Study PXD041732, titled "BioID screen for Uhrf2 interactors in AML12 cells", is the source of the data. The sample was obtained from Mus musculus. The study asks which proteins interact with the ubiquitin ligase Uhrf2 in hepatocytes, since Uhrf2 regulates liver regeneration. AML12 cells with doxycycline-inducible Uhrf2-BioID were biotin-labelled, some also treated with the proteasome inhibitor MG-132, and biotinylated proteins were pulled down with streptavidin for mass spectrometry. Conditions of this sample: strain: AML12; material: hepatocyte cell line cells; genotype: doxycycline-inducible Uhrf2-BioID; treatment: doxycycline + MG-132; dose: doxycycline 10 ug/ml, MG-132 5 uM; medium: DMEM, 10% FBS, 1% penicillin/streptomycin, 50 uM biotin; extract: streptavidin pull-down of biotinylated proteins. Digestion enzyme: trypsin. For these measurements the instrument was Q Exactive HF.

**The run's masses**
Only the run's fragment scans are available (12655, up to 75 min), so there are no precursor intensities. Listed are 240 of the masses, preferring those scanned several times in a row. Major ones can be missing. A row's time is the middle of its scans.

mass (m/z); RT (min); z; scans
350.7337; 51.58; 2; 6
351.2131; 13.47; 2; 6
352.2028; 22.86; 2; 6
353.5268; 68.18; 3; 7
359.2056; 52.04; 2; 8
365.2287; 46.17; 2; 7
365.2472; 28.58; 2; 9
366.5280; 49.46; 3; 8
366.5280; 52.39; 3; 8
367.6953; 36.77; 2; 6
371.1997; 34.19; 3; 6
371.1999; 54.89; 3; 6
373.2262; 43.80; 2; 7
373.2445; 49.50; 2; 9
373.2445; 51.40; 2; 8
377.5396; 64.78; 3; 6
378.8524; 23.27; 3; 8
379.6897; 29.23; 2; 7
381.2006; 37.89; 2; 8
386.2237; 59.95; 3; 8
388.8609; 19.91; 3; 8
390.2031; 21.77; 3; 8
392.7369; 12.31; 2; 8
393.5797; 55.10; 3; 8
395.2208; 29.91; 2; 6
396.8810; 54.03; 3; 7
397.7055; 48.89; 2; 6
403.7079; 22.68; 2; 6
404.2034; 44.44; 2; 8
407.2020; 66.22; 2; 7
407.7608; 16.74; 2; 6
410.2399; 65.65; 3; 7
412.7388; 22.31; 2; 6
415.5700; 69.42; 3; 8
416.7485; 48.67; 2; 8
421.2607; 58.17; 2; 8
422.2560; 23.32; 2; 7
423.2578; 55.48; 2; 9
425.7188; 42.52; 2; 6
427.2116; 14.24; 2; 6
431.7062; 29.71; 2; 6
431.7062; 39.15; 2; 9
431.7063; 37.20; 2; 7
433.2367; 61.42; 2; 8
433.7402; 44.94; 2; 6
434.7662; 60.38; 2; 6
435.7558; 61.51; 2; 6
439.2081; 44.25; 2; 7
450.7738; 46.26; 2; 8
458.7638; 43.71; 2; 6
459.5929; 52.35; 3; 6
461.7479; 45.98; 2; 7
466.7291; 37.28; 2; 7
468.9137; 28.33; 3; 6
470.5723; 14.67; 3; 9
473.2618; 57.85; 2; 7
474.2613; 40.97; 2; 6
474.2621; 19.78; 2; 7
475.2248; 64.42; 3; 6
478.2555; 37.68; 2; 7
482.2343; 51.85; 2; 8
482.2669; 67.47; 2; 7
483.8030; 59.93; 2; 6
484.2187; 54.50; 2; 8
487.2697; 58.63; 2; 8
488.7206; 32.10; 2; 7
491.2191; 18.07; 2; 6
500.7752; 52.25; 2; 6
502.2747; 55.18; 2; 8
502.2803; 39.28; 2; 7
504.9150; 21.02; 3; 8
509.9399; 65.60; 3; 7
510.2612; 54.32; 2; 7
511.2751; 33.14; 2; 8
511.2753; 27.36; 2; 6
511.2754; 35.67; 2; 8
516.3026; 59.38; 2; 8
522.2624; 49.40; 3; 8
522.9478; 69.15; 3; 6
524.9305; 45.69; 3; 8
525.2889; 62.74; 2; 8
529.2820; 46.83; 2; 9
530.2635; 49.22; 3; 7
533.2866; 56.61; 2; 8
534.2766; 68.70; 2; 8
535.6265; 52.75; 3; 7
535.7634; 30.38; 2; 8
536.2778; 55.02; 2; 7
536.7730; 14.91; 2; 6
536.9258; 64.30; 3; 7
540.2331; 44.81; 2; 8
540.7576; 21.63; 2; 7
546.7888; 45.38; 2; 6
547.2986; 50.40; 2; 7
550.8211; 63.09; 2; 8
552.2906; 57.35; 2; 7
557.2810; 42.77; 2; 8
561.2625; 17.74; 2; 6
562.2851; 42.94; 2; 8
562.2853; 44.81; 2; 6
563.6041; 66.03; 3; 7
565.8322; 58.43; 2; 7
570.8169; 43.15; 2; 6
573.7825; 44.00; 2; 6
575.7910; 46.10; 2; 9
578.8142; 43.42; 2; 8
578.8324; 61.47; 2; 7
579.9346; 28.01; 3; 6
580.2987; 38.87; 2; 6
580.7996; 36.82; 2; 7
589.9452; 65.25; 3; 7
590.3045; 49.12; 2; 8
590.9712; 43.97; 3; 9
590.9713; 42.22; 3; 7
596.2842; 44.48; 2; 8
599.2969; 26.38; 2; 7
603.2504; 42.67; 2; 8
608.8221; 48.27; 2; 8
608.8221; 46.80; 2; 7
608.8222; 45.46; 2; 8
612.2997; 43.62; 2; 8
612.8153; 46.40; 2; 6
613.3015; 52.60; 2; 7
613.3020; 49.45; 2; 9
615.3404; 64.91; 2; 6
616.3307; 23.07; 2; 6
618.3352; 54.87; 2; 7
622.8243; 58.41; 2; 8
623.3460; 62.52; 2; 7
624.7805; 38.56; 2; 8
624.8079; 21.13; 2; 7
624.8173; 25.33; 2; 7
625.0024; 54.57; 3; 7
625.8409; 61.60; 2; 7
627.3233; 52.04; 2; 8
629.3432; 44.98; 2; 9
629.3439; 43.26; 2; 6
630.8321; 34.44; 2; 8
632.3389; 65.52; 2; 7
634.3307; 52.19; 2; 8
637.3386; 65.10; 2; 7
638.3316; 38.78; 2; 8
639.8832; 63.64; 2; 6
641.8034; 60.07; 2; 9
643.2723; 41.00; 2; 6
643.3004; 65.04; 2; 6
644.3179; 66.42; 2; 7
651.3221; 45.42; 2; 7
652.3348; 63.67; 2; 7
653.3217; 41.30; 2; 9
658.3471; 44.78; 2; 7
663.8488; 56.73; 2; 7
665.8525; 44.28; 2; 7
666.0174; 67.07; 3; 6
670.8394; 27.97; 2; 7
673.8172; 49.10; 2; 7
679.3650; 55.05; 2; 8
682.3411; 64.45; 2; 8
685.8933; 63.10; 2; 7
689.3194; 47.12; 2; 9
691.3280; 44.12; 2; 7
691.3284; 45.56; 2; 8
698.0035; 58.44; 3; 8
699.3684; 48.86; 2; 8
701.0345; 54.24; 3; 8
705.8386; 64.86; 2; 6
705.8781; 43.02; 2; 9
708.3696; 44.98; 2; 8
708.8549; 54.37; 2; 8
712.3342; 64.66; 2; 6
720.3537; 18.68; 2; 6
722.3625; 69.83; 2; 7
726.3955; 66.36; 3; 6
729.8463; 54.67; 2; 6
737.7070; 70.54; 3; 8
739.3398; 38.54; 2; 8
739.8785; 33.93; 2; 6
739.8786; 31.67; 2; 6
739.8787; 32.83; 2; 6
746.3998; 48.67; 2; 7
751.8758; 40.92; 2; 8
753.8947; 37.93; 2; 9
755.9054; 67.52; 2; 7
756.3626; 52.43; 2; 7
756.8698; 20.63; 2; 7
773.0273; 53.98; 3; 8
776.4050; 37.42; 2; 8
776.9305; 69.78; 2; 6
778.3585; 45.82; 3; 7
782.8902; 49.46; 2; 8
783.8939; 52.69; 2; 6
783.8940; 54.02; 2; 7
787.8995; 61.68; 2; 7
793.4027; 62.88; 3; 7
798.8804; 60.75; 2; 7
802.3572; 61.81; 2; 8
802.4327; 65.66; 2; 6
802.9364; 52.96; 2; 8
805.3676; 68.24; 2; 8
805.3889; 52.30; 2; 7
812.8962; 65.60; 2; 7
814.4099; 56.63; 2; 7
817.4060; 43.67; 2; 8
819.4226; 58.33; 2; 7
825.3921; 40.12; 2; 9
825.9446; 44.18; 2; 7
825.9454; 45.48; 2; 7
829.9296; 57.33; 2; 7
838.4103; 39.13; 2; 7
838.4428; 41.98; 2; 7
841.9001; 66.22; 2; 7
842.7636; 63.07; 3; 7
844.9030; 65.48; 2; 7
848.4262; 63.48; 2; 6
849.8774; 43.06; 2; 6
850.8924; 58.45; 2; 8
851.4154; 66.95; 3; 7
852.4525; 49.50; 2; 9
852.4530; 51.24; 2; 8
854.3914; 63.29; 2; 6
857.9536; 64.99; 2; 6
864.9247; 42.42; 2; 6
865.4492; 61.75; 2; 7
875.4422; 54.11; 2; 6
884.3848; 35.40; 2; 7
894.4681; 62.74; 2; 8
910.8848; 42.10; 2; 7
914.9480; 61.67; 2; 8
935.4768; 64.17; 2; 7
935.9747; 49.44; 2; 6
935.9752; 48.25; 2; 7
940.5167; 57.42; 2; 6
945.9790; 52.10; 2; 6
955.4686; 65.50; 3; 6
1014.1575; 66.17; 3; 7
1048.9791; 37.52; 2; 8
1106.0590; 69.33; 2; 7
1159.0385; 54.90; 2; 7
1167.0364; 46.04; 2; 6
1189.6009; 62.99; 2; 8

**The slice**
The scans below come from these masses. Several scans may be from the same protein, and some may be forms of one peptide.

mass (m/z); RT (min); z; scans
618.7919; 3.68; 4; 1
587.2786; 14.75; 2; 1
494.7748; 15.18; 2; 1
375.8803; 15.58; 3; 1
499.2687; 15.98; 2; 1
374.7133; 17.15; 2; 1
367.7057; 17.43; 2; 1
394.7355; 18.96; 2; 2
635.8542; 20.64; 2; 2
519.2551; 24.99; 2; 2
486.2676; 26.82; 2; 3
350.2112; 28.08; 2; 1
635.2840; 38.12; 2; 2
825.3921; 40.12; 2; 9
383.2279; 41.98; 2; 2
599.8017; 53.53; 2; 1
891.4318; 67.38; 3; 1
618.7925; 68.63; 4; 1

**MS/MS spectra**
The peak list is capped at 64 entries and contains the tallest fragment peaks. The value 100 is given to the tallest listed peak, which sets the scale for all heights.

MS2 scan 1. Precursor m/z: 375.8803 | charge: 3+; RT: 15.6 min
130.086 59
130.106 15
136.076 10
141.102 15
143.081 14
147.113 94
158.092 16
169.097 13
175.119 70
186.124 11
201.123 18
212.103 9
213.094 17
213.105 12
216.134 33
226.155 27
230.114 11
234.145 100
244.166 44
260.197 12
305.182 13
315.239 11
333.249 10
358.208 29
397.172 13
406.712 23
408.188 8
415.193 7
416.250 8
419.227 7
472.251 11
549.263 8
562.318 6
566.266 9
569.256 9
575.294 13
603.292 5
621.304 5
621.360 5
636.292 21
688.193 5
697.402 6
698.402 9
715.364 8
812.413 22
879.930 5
Identified fragments: 130.086 = y1-NH3, 147.113 = y1, 169.097 = b2-NH3, 186.124 = b2, 226.155 = y2-H2O, 244.166 = y2, 397.172 = internal PPSD, 406.712 = y8 2+, 416.250 = y4, 569.256 = internal PPSDTA, 715.364 = y7, 812.413 = y8
First choice: KGKPPSDTAPK
Estimated confidence: 0.99
Other contenders: n/a
Protein: DNA topoisomerase 2-beta (Top2b, Q64511)

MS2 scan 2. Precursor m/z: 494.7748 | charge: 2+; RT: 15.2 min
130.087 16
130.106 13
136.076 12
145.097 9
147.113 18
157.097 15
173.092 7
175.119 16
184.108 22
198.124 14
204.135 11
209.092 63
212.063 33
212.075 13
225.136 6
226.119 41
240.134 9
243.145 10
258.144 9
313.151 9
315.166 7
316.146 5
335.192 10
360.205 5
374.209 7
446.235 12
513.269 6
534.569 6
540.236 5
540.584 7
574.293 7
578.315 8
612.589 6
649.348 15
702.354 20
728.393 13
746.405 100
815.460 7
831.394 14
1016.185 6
Identified fragments: 130.087 = y1-NH3, 147.113 = y1, 225.136 = b2-H2O, 226.119 = b2-NH3, 243.145 = b2, 313.151 = internal PAGS, 315.166 = internal AGSV, 335.192 = y3, 513.269 = internal PAGSVT, 578.315 = y6, 649.348 = y7, 728.393 = y8-H2O, 746.405 = y8
First choice: NKPAGSVTSK
Estimated confidence: 0.99
Other contenders: n/a
Protein: SMC5-SMC6 complex localization factor protein 2 (Slf2, Q6P9P0)

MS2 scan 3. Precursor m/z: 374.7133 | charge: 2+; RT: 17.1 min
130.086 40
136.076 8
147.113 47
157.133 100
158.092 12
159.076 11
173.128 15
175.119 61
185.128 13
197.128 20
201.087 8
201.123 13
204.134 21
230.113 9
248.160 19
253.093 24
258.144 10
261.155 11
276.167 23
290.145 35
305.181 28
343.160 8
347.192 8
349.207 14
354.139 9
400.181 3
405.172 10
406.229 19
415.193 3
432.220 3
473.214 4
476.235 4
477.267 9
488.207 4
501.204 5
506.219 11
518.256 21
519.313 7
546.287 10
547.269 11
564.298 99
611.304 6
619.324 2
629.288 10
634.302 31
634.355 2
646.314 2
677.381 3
Identified fragments: 130.086 = y1-NH3, 147.113 = y1, 157.133 = a2, 159.076 = internal SA, 173.128 = internal IS-CO, 185.128 = b2, 201.123 = internal IS, 204.134 = y2, 305.181 = y3, 406.229 = y4, 477.267 = y5, 546.287 = y6-H2O, 547.269 = y6-NH3, 564.298 = y6, 677.381 = y7
First choice: AISATTGK
Estimated confidence: 0.99
Other contenders: n/a
Protein: Transforming growth factor beta regulator 1 (Tbrg1, Q3UB74)

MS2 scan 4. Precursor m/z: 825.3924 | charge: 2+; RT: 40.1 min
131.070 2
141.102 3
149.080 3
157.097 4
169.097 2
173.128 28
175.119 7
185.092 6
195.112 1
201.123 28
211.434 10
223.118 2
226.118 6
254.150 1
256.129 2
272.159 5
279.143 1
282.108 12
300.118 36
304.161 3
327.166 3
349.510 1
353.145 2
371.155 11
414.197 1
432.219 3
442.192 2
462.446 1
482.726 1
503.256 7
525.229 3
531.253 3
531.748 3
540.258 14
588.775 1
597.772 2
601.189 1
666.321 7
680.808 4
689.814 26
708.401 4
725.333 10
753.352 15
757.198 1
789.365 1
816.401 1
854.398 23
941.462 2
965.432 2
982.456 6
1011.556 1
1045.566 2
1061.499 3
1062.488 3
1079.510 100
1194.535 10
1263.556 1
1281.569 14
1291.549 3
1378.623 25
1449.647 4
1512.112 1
Identified fragments: 141.102 = internal AP-CO, 157.097 = internal PS-CO, 169.097 = internal AP, 173.128 = a2, 175.119 = y1, 185.092 = internal PS, 201.123 = b2, 226.118 = internal PQ, 254.150 = b3-H2O, 256.129 = internal APS, 272.159 = b3, 282.108 = internal PSD-H2O, 300.118 = internal PSD, 304.161 = y2, 327.166 = internal PQT, 371.155 = internal APSD, 414.197 = internal PQTS, 432.219 = y3, 442.192 = internal DPQT, 482.726 = y8-H2O 2+, 503.256 = y4, 525.229 = internal PSDPQ, 531.253 = y9-H2O 2+, 531.748 = y9-NH3 2+, 540.258 = y9 2+, 597.772 = y10 2+, 666.321 = y5, 680.808 = y12-H2O 2+, 689.814 = y12 2+, 725.333 = y13 2+, 753.352 = y6, 854.398 = y7, 965.432 = y8-NH3, 982.456 = y8, 1061.499 = y9-H2O, 1062.488 = y9-NH3, 1079.510 = y9, 1194.535 = y10, 1263.556 = y11-H2O, 1281.569 = y11, 1378.623 = y12, 1449.647 = y13
First choice: SLAPSDPQTSYAQER
Estimated confidence: 0.99
Other contenders: n/a
Protein: Paternally-expressed gene 3 protein (Peg3, Q3URU2)

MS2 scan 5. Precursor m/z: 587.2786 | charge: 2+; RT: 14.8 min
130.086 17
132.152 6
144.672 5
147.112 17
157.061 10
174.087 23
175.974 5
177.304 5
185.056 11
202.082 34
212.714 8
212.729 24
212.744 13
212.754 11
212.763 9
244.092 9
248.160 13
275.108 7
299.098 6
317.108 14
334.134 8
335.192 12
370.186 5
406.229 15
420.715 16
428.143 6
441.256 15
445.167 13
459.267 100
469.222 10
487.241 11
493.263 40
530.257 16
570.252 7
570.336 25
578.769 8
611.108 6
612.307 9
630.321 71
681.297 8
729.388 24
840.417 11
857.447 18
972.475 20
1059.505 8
Identified fragments: 130.086 = y1-NH3, 147.112 = y1, 174.087 = a2, 185.056 = b2-NH3, 202.082 = b2, 244.092 = internal DQ, 248.160 = y2, 299.098 = b3-H2O, 317.108 = b3, 335.192 = y3, 406.229 = y4, 420.715 = y8-NH3 2+, 428.143 = b4-NH3, 445.167 = b4, 493.263 = y5, 530.257 = y10 2+, 578.769 = parent-NH3 2+, 612.307 = y6-H2O, 630.321 = y6, 681.297 = b6, 729.388 = y7, 840.417 = y8-NH3, 857.447 = y8, 972.475 = y9, 1059.505 = y10
First choice: NSDQVHSASTK
Estimated confidence: 0.99
Other contenders: n/a
Protein: SMC5-SMC6 complex localization factor protein 2 (Slf2, Q6P9P0)

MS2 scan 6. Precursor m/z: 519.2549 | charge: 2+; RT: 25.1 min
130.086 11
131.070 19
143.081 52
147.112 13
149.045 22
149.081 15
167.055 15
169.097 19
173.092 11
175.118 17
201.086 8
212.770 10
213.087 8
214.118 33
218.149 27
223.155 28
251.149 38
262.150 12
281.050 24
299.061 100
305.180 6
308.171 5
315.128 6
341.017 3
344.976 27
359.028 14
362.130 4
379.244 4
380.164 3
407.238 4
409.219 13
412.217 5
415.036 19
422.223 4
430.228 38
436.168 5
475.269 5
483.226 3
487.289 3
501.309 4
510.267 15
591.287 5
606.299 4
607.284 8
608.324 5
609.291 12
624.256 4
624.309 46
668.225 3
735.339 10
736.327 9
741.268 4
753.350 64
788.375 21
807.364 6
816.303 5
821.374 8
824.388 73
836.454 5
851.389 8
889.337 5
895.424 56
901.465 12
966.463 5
Identified fragments: 143.081 = b2, 173.092 = internal AE-CO, 175.118 = y1, 201.086 = internal AE, 214.118 = b3, 262.150 = y2, 315.128 = internal AEN, 409.219 = y3, 510.267 = y4, 606.299 = y5-H2O, 607.284 = y5-NH3, 624.309 = y5, 735.339 = y6-H2O, 736.327 = y6-NH3, 753.350 = y6, 807.364 = y7-NH3, 824.388 = y7, 895.424 = y8, 966.463 = y9
First choice: AAAAENTFSR
Estimated confidence: 0.99
Other contenders: n/a
Protein: Zinc finger protein 618 (Znf618, Q80YY7)

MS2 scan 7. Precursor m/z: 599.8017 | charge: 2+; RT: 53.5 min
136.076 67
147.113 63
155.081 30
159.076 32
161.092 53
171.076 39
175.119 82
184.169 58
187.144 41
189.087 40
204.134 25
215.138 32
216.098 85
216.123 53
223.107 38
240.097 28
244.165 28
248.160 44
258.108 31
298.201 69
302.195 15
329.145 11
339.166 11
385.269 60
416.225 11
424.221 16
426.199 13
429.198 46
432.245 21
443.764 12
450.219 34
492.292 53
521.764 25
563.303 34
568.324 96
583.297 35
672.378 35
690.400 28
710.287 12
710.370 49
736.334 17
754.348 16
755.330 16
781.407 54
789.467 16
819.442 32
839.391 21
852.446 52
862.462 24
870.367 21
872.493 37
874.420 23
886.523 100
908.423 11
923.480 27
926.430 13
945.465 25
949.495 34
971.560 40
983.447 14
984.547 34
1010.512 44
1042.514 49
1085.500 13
Identified fragments: 147.113 = y1, 161.092 = a2, 171.076 = b2-H2O, 189.087 = b2, 248.160 = y2, 258.108 = b3-H2O, 329.145 = b4-H2O, 450.219 = y4, 563.303 = y5, 710.370 = y6, 781.407 = y7, 852.446 = y8, 923.480 = y9, 1010.512 = y10
First choice: TSSAAAFLSDTK
Estimated confidence: 0.99
Other contenders: n/a
Protein: Phosphodiesterase 4D interacting protein (myomegalin) (Pde4dip, G3X9L9)

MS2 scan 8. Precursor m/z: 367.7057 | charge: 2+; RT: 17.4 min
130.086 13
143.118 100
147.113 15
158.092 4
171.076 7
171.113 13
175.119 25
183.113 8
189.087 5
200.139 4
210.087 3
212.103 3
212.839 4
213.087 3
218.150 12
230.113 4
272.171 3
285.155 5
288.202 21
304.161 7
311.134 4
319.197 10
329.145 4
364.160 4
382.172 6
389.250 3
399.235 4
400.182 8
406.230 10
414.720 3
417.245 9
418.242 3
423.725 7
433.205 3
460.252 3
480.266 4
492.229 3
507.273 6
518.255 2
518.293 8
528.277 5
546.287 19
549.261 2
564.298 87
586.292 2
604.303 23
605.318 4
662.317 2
Identified fragments: 130.086 = y1-NH3, 143.118 = a2, 147.113 = y1, 171.076 = internal TS-H2O, 171.113 = b2, 189.087 = internal TS, 200.139 = a3, 218.150 = y2, 319.197 = y3, 406.230 = y4, 507.273 = y5, 546.287 = y6-H2O, 564.298 = y6
First choice: GLGTSTAK
Estimated confidence: 0.99
Other contenders: n/a
Protein: DNA topoisomerase 2-beta (Top2b, Q64511)

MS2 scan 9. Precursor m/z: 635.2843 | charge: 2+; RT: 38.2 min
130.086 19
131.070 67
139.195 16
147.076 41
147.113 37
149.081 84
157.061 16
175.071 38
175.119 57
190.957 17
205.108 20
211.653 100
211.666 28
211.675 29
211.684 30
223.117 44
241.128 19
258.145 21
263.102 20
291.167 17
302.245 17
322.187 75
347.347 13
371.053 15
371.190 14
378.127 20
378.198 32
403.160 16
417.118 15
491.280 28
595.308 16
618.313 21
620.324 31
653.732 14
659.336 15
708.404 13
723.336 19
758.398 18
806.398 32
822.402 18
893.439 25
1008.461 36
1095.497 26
Identified fragments: 130.086 = y1-NH3, 147.076 = a2, 147.113 = y1, 157.061 = b2-H2O, 175.071 = b2, 258.145 = internal LSG, 291.167 = y3, 378.198 = y4, 403.160 = internal SWE, 491.280 = y5, 620.324 = y6, 806.398 = y7, 893.439 = y8, 1008.461 = y9, 1095.497 = y10
First choice: SSSDSWELSGSK
Estimated confidence: 0.99
Other contenders: n/a
Protein: SMC5-SMC6 complex localization factor protein 2 (Slf2, Q6P9P0)

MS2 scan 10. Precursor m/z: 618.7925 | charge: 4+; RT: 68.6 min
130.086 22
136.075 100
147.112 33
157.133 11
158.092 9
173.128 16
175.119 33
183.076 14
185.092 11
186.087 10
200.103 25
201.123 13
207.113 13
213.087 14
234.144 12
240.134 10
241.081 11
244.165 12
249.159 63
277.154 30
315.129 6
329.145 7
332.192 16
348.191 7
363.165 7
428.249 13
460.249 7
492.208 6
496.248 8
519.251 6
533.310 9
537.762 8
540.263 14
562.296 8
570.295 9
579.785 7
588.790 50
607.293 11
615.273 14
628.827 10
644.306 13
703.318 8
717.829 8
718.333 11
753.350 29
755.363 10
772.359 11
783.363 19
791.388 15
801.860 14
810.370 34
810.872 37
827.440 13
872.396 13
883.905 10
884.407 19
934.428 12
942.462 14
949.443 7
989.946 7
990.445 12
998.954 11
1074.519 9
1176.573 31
Identified fragments: 130.086 = y1-NH3, 136.075 = imm Y, 147.112 = y1, 158.092 = internal NA-CO, 186.087 = internal NA, 200.103 = internal AQ, 249.159 = a2, 277.154 = b2, 315.129 = internal NAE, 329.145 = internal AQE, 332.192 = y3, 348.191 = b3, 363.165 = internal YAQ, 492.208 = internal YAQE, 496.248 = internal KETH, 540.263 = y9 2+, 570.295 = y5, 579.785 = y10-H2O 2+, 588.790 = y10 2+, 644.306 = y11-H2O 2+, 717.829 = y12 2+, 718.333 = y12 2+ isotope, 753.350 = y13 2+, 801.860 = y14-NH3 2+, 810.370 = y14 2+, 810.872 = y14 2+ isotope, 827.440 = y7, 883.905 = y15 2+, 884.407 = y15 2+ isotope, 934.428 = y16 2+, 942.462 = y8, 949.443 = b8-H2O, 989.946 = y17-H2O 2+, 990.445 = y17-NH3 2+, 998.954 = y17 2+, 1176.573 = y10
First choice: IYAQETFNAEEPHDKETHGQK
Estimated confidence: 0.99
Other contenders: n/a
Protein: Paternally-expressed gene 3 protein (Peg3, Q3URU2)
Likely co-fragmented peptide: RDDVEPAPWTSEGIER, charge 3, m/z 619.63; its peaks: 175.119 = y1, 615.273 = b5, 783.363 = b7, 791.388 = y7, 1074.519 = y9

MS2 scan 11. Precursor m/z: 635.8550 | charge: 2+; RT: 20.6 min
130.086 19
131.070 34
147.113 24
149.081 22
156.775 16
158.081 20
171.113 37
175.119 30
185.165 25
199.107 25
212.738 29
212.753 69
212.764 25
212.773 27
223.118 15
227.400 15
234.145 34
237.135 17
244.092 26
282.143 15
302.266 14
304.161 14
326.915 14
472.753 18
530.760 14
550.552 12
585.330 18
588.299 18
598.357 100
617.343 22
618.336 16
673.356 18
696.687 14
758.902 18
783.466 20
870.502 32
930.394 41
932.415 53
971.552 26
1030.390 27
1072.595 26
Identified fragments: 130.086 = y1-NH3, 147.113 = y1, 171.113 = a2, 199.107 = b2, 234.145 = y2, 282.143 = b3-H2O, 585.330 = y12 2+, 598.357 = y6, 673.356 = b7, 783.466 = y8, 870.502 = y9, 971.552 = y10, 1072.595 = y11
First choice: TPTTSGKPPAVSK
Estimated confidence: 0.99
Other contenders: n/a
Protein: SMC5-SMC6 complex localization factor protein 2 (Slf2, Q6P9P0)

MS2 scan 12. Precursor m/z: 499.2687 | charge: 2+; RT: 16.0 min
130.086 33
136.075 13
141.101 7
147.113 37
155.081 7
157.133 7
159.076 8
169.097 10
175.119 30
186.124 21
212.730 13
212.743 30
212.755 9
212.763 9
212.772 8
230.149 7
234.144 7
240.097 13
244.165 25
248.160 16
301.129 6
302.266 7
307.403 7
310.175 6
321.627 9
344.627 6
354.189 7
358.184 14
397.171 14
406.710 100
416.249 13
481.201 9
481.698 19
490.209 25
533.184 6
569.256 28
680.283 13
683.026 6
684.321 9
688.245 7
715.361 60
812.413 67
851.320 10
Against scan 1, the neutral mass is about 128.10 Da lighter. Recurring here: that scan's y1, y2, y4, y7, y8 and y8 2+.
Identified fragments: 130.086 = y1-NH3, 147.113 = y1, 169.097 = b2-NH3, 186.124 = b2, 244.165 = y2, 358.184 = y7 2+, 397.171 = internal PPSD, 406.710 = y8 2+, 416.249 = y4, 569.256 = internal PPSDTA, 715.361 = y7, 812.413 = y8
First choice: GKPPSDTAPK
Estimated confidence: 0.99
Other contenders: n/a
Protein: DNA topoisomerase 2-beta (Top2b, Q64511)

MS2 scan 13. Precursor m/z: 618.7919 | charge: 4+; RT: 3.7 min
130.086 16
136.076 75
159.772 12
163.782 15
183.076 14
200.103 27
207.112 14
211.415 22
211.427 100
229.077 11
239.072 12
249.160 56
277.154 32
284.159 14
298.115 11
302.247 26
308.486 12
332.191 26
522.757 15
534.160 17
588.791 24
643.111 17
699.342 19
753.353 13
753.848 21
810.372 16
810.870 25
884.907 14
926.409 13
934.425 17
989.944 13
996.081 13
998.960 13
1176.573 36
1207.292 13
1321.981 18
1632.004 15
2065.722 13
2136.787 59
Same precursor as scan 10, but 65 min earlier. Shared peaks include that scan's b2, y3, y10, y10 2+, y13 2+, y14 2+, y16 2+ and y17 2+.
Identified fragments: 130.086 = y1-NH3, 136.076 = imm Y, 249.160 = a2, 277.154 = b2, 332.191 = y3, 588.791 = y10 2+, 699.342 = y6, 753.353 = y13 2+, 753.848 = y13 2+ isotope, 810.372 = y14 2+, 810.870 = y14 2+ isotope, 934.425 = y16 2+, 989.944 = y17-H2O 2+, 998.960 = y17 2+, 1176.573 = y10
First choice: IYAQETFNAEEPHDKETHGQK
Estimated confidence: 0.90
Other contenders: n/a
Protein: Paternally-expressed gene 3 protein (Peg3, Q3URU2)

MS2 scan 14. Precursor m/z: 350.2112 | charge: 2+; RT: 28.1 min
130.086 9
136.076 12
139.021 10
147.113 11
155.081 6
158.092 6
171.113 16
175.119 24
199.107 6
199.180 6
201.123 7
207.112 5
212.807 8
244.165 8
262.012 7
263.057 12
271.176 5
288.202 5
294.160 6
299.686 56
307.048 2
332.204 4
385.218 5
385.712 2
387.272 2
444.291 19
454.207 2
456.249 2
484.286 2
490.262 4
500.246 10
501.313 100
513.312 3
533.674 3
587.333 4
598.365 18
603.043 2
Identified fragments: 155.081 = internal PG, 158.092 = y1-NH3, 171.113 = a2, 175.119 = y1, 199.107 = b2, 271.176 = y2-NH3, 288.202 = y2, 299.686 = y6 2+, 387.272 = y3, 444.291 = y4, 484.286 = y5-NH3, 501.313 = y5, 598.365 = y6
First choice: TPGGVLR
Estimated confidence: 0.99
Other contenders: n/a
Protein: SMC5-SMC6 complex localization factor protein 2 (Slf2, Q6P9P0)

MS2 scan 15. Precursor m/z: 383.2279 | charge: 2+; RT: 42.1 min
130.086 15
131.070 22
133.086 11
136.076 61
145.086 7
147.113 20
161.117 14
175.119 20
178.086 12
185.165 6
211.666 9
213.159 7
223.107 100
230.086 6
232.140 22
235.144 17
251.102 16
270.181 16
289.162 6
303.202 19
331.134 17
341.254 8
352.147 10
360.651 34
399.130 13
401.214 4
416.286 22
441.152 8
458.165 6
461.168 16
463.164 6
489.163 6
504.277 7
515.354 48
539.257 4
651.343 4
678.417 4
Identified fragments: 130.086 = y1-NH3, 136.076 = imm Y, 147.113 = y1, 185.165 = internal VL-CO, 213.159 = internal VL, 223.107 = a2, 251.102 = b2, 270.181 = internal VLG, 303.202 = y3, 416.286 = y4, 515.354 = y5, 678.417 = y6
First choice: SYVLGVK
Estimated confidence: 0.99
Other contenders: n/a
Protein: Zinc finger protein 618 (Znf618, Q80YY7)

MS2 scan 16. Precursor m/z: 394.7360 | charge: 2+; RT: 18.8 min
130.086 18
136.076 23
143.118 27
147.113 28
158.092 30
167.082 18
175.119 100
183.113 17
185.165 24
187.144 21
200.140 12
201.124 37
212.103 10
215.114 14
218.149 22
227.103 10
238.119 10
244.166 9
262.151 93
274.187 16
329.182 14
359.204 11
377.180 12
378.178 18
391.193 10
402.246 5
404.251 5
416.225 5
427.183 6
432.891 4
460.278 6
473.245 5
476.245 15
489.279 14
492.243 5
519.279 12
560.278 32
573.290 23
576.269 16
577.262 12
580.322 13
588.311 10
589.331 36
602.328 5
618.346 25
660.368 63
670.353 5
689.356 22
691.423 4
Identified fragments: 158.092 = y1-NH3, 175.119 = y1, 183.113 = b2-NH3, 200.140 = b2, 262.151 = y2, 377.180 = y3, 476.245 = y4, 589.331 = y5, 660.368 = y6
First choice: KALVDSR
Estimated confidence: 0.99
Other contenders: n/a
Protein: Paternally-expressed gene 3 protein (Peg3, Q3URU2)

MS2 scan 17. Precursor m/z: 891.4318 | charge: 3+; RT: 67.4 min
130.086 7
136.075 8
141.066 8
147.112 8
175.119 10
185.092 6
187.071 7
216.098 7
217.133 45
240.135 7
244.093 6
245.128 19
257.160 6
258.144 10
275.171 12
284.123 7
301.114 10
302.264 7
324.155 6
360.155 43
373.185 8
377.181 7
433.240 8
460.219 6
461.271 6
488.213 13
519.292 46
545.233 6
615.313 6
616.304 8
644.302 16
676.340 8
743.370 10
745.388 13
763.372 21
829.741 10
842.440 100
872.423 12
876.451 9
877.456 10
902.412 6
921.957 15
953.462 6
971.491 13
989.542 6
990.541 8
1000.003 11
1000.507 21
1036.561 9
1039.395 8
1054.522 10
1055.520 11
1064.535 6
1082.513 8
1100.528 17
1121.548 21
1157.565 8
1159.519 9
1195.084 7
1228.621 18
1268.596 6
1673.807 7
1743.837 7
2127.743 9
Identified fragments: 130.086 = y1-NH3, 147.112 = y1, 187.071 = b2, 216.098 = internal DQ-CO, 217.133 = internal PF-CO, 244.093 = internal DQ, 245.128 = internal PF, 257.160 = y2-H2O, 258.144 = y2-NH3, 275.171 = y2, 284.123 = b3, 301.114 = internal DQG, 324.155 = internal EPP, 360.155 = internal DPF, 373.185 = internal PFQ, 488.213 = internal PFDQ, 519.292 = y4, 545.233 = internal PFDQG, 644.302 = internal PFDQGV, 745.388 = y6, 842.440 = y7, 872.423 = y15 2+, 921.957 = y16 2+, 953.462 = y8-H2O, 971.491 = y8, 1000.003 = y18 2+, 1000.507 = y18 2+ isotope, 1055.520 = y19-NH3 2+, 1082.513 = y9-H2O, 1100.528 = y9, 1121.548 = y20 2+, 1195.084 = y21 2+, 1228.621 = y10, 1743.837 = y15
First choice: ADPFDQGVVATDEVKEEPPEPFQK
Estimated confidence: 0.99
Other contenders: n/a
Protein: Zinc finger protein 618 (Znf618, Q80YY7)

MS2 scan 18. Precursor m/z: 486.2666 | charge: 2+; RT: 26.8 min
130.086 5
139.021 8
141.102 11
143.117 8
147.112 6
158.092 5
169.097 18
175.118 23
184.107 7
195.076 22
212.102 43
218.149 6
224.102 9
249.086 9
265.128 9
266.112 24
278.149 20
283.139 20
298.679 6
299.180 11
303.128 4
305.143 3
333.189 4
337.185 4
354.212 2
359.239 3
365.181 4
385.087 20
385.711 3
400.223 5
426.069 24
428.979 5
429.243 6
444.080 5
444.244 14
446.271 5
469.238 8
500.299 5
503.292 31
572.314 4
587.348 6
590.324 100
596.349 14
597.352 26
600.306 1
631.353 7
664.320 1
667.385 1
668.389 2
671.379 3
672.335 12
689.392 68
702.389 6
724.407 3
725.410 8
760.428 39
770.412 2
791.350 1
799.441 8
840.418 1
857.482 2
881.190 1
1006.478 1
Identified fragments: 141.102 = internal PA-CO, 158.092 = y1-NH3, 169.097 = internal PA, 175.118 = y1, 184.107 = a2, 195.076 = b2-NH3, 212.102 = b2, 265.128 = b3-H2O, 266.112 = b3-NH3, 283.139 = b3, 359.239 = y3, 365.181 = b4-NH3, 429.243 = y9 2+, 446.271 = y4, 469.238 = b5, 503.292 = y5, 572.314 = y6-H2O, 590.324 = y6, 671.379 = y7-H2O, 689.392 = y7, 760.428 = y8, 857.482 = y9
First choice: NPAVSGSAIR
Estimated confidence: 0.99
Other contenders: n/a
Protein: Paternally-expressed gene 3 protein (Peg3, Q3URU2)
Likely co-fragmented peptide: GSTGAPPNLR, charge 2, m/z 485.26; its peaks: 303.128 = b4, 596.349 = y5, 667.385 = y6, 724.407 = y7

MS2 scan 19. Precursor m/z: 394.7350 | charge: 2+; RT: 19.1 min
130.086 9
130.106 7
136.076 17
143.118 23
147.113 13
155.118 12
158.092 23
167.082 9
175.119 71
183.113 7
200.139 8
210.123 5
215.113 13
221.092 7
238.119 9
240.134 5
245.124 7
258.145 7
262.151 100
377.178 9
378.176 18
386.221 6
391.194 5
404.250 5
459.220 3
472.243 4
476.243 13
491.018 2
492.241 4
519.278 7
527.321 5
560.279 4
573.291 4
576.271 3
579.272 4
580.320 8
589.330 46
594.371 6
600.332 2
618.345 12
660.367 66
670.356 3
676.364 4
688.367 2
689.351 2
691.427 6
The same precursor as scan 16 and at about the same time. The peaks in common include that scan's b2, y1, y2, y3, y4, y5 and y6.
Identified fragments: 158.092 = y1-NH3, 175.119 = y1, 183.113 = b2-NH3, 200.139 = b2, 245.124 = y2-NH3, 262.151 = y2, 377.178 = y3, 386.221 = parent-NH3 2+, 459.220 = y4-NH3, 476.243 = y4, 527.321 = b5, 589.330 = y5, 660.367 = y6
First choice: KALVDSR
Estimated confidence: 0.99
Other contenders: n/a
Protein: Paternally-expressed gene 3 protein (Peg3, Q3URU2)

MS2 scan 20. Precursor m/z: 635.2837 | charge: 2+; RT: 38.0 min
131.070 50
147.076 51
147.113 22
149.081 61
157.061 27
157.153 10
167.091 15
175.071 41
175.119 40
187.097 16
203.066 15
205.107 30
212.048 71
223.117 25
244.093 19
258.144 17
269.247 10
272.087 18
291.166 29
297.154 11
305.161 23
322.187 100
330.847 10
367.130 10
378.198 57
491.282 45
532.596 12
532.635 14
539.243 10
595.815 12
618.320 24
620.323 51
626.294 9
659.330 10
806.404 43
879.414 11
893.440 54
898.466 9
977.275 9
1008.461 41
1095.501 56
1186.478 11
Same precursor as scan 9 and at about the same time. Recurring here: scan 9's y3, y4, y5, y6, y7, y8, y9 and y10.
Identified fragments: 147.076 = a2, 147.113 = y1, 157.061 = b2-H2O, 175.071 = b2, 203.066 = internal SD, 244.093 = b3-H2O, 258.144 = internal LSG, 291.166 = y3, 378.198 = y4, 491.282 = y5, 539.243 = y10-H2O 2+, 620.323 = y6, 806.404 = y7, 893.440 = y8, 1008.461 = y9, 1095.501 = y10
First choice: SSSDSWELSGSK
Estimated confidence: 0.99
Other contenders: n/a
Protein: SMC5-SMC6 complex localization factor protein 2 (Slf2, Q6P9P0)

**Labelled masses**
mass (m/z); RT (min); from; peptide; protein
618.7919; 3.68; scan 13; IYAQETFNAEEPHDKETHGQK; Peg3
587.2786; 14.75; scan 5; NSDQVHSASTK; Slf2
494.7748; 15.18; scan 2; NKPAGSVTSK; Slf2
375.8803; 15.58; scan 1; KGKPPSDTAPK; Top2b
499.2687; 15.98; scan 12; GKPPSDTAPK; Top2b
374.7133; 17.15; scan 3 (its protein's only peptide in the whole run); AISATTGK; Tbrg1 (rests on one peptide)
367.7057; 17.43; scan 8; GLGTSTAK; Top2b
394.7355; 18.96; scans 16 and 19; KALVDSR; Peg3
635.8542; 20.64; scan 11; TPTTSGKPPAVSK; Slf2
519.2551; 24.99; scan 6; AAAAENTFSR; Znf618
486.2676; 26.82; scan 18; NPAVSGSAIR; Peg3
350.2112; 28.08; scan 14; TPGGVLR; Slf2
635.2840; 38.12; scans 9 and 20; SSSDSWELSGSK; Slf2
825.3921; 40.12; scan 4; SLAPSDPQTSYAQER; Peg3
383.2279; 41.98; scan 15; SYVLGVK; Znf618
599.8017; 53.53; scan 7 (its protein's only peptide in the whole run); TSSAAAFLSDTK; Pde4dip (rests on one peptide)
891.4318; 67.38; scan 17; ADPFDQGVVATDEVKEEPPEPFQK; Znf618
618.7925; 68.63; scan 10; IYAQETFNAEEPHDKETHGQK; Peg3

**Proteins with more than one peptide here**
- Scans 1, 8 and 12: 3 peptides of DNA topoisomerase 2-beta (Top2b, Q64511). These scans cover residues 624-631 and 1483-1493 of its 1612 residues.
- Scans 2, 5, 9, 11, 14 and 20: 5 peptides of SMC5-SMC6 complex localization factor protein 2 (Slf2, Q6P9P0). These scans cover residues 316-327, 496-502, 533-543, 570-579 and 740-752 of its 1278 residues.
- Scans 4, 10, 13, 16, 18 and 19: 4 peptides of Paternally-expressed gene 3 protein (Peg3, Q3URU2). These scans cover residues 890-904, 931-951, 1116-1122 and 1201-1210 of its 1571 residues.
- Scans 6, 15 and 17: 3 peptides of Zinc finger protein 618 (Znf618, Q80YY7). These scans cover residues 224-247, 358-367 and 577-583 of its 953 residues.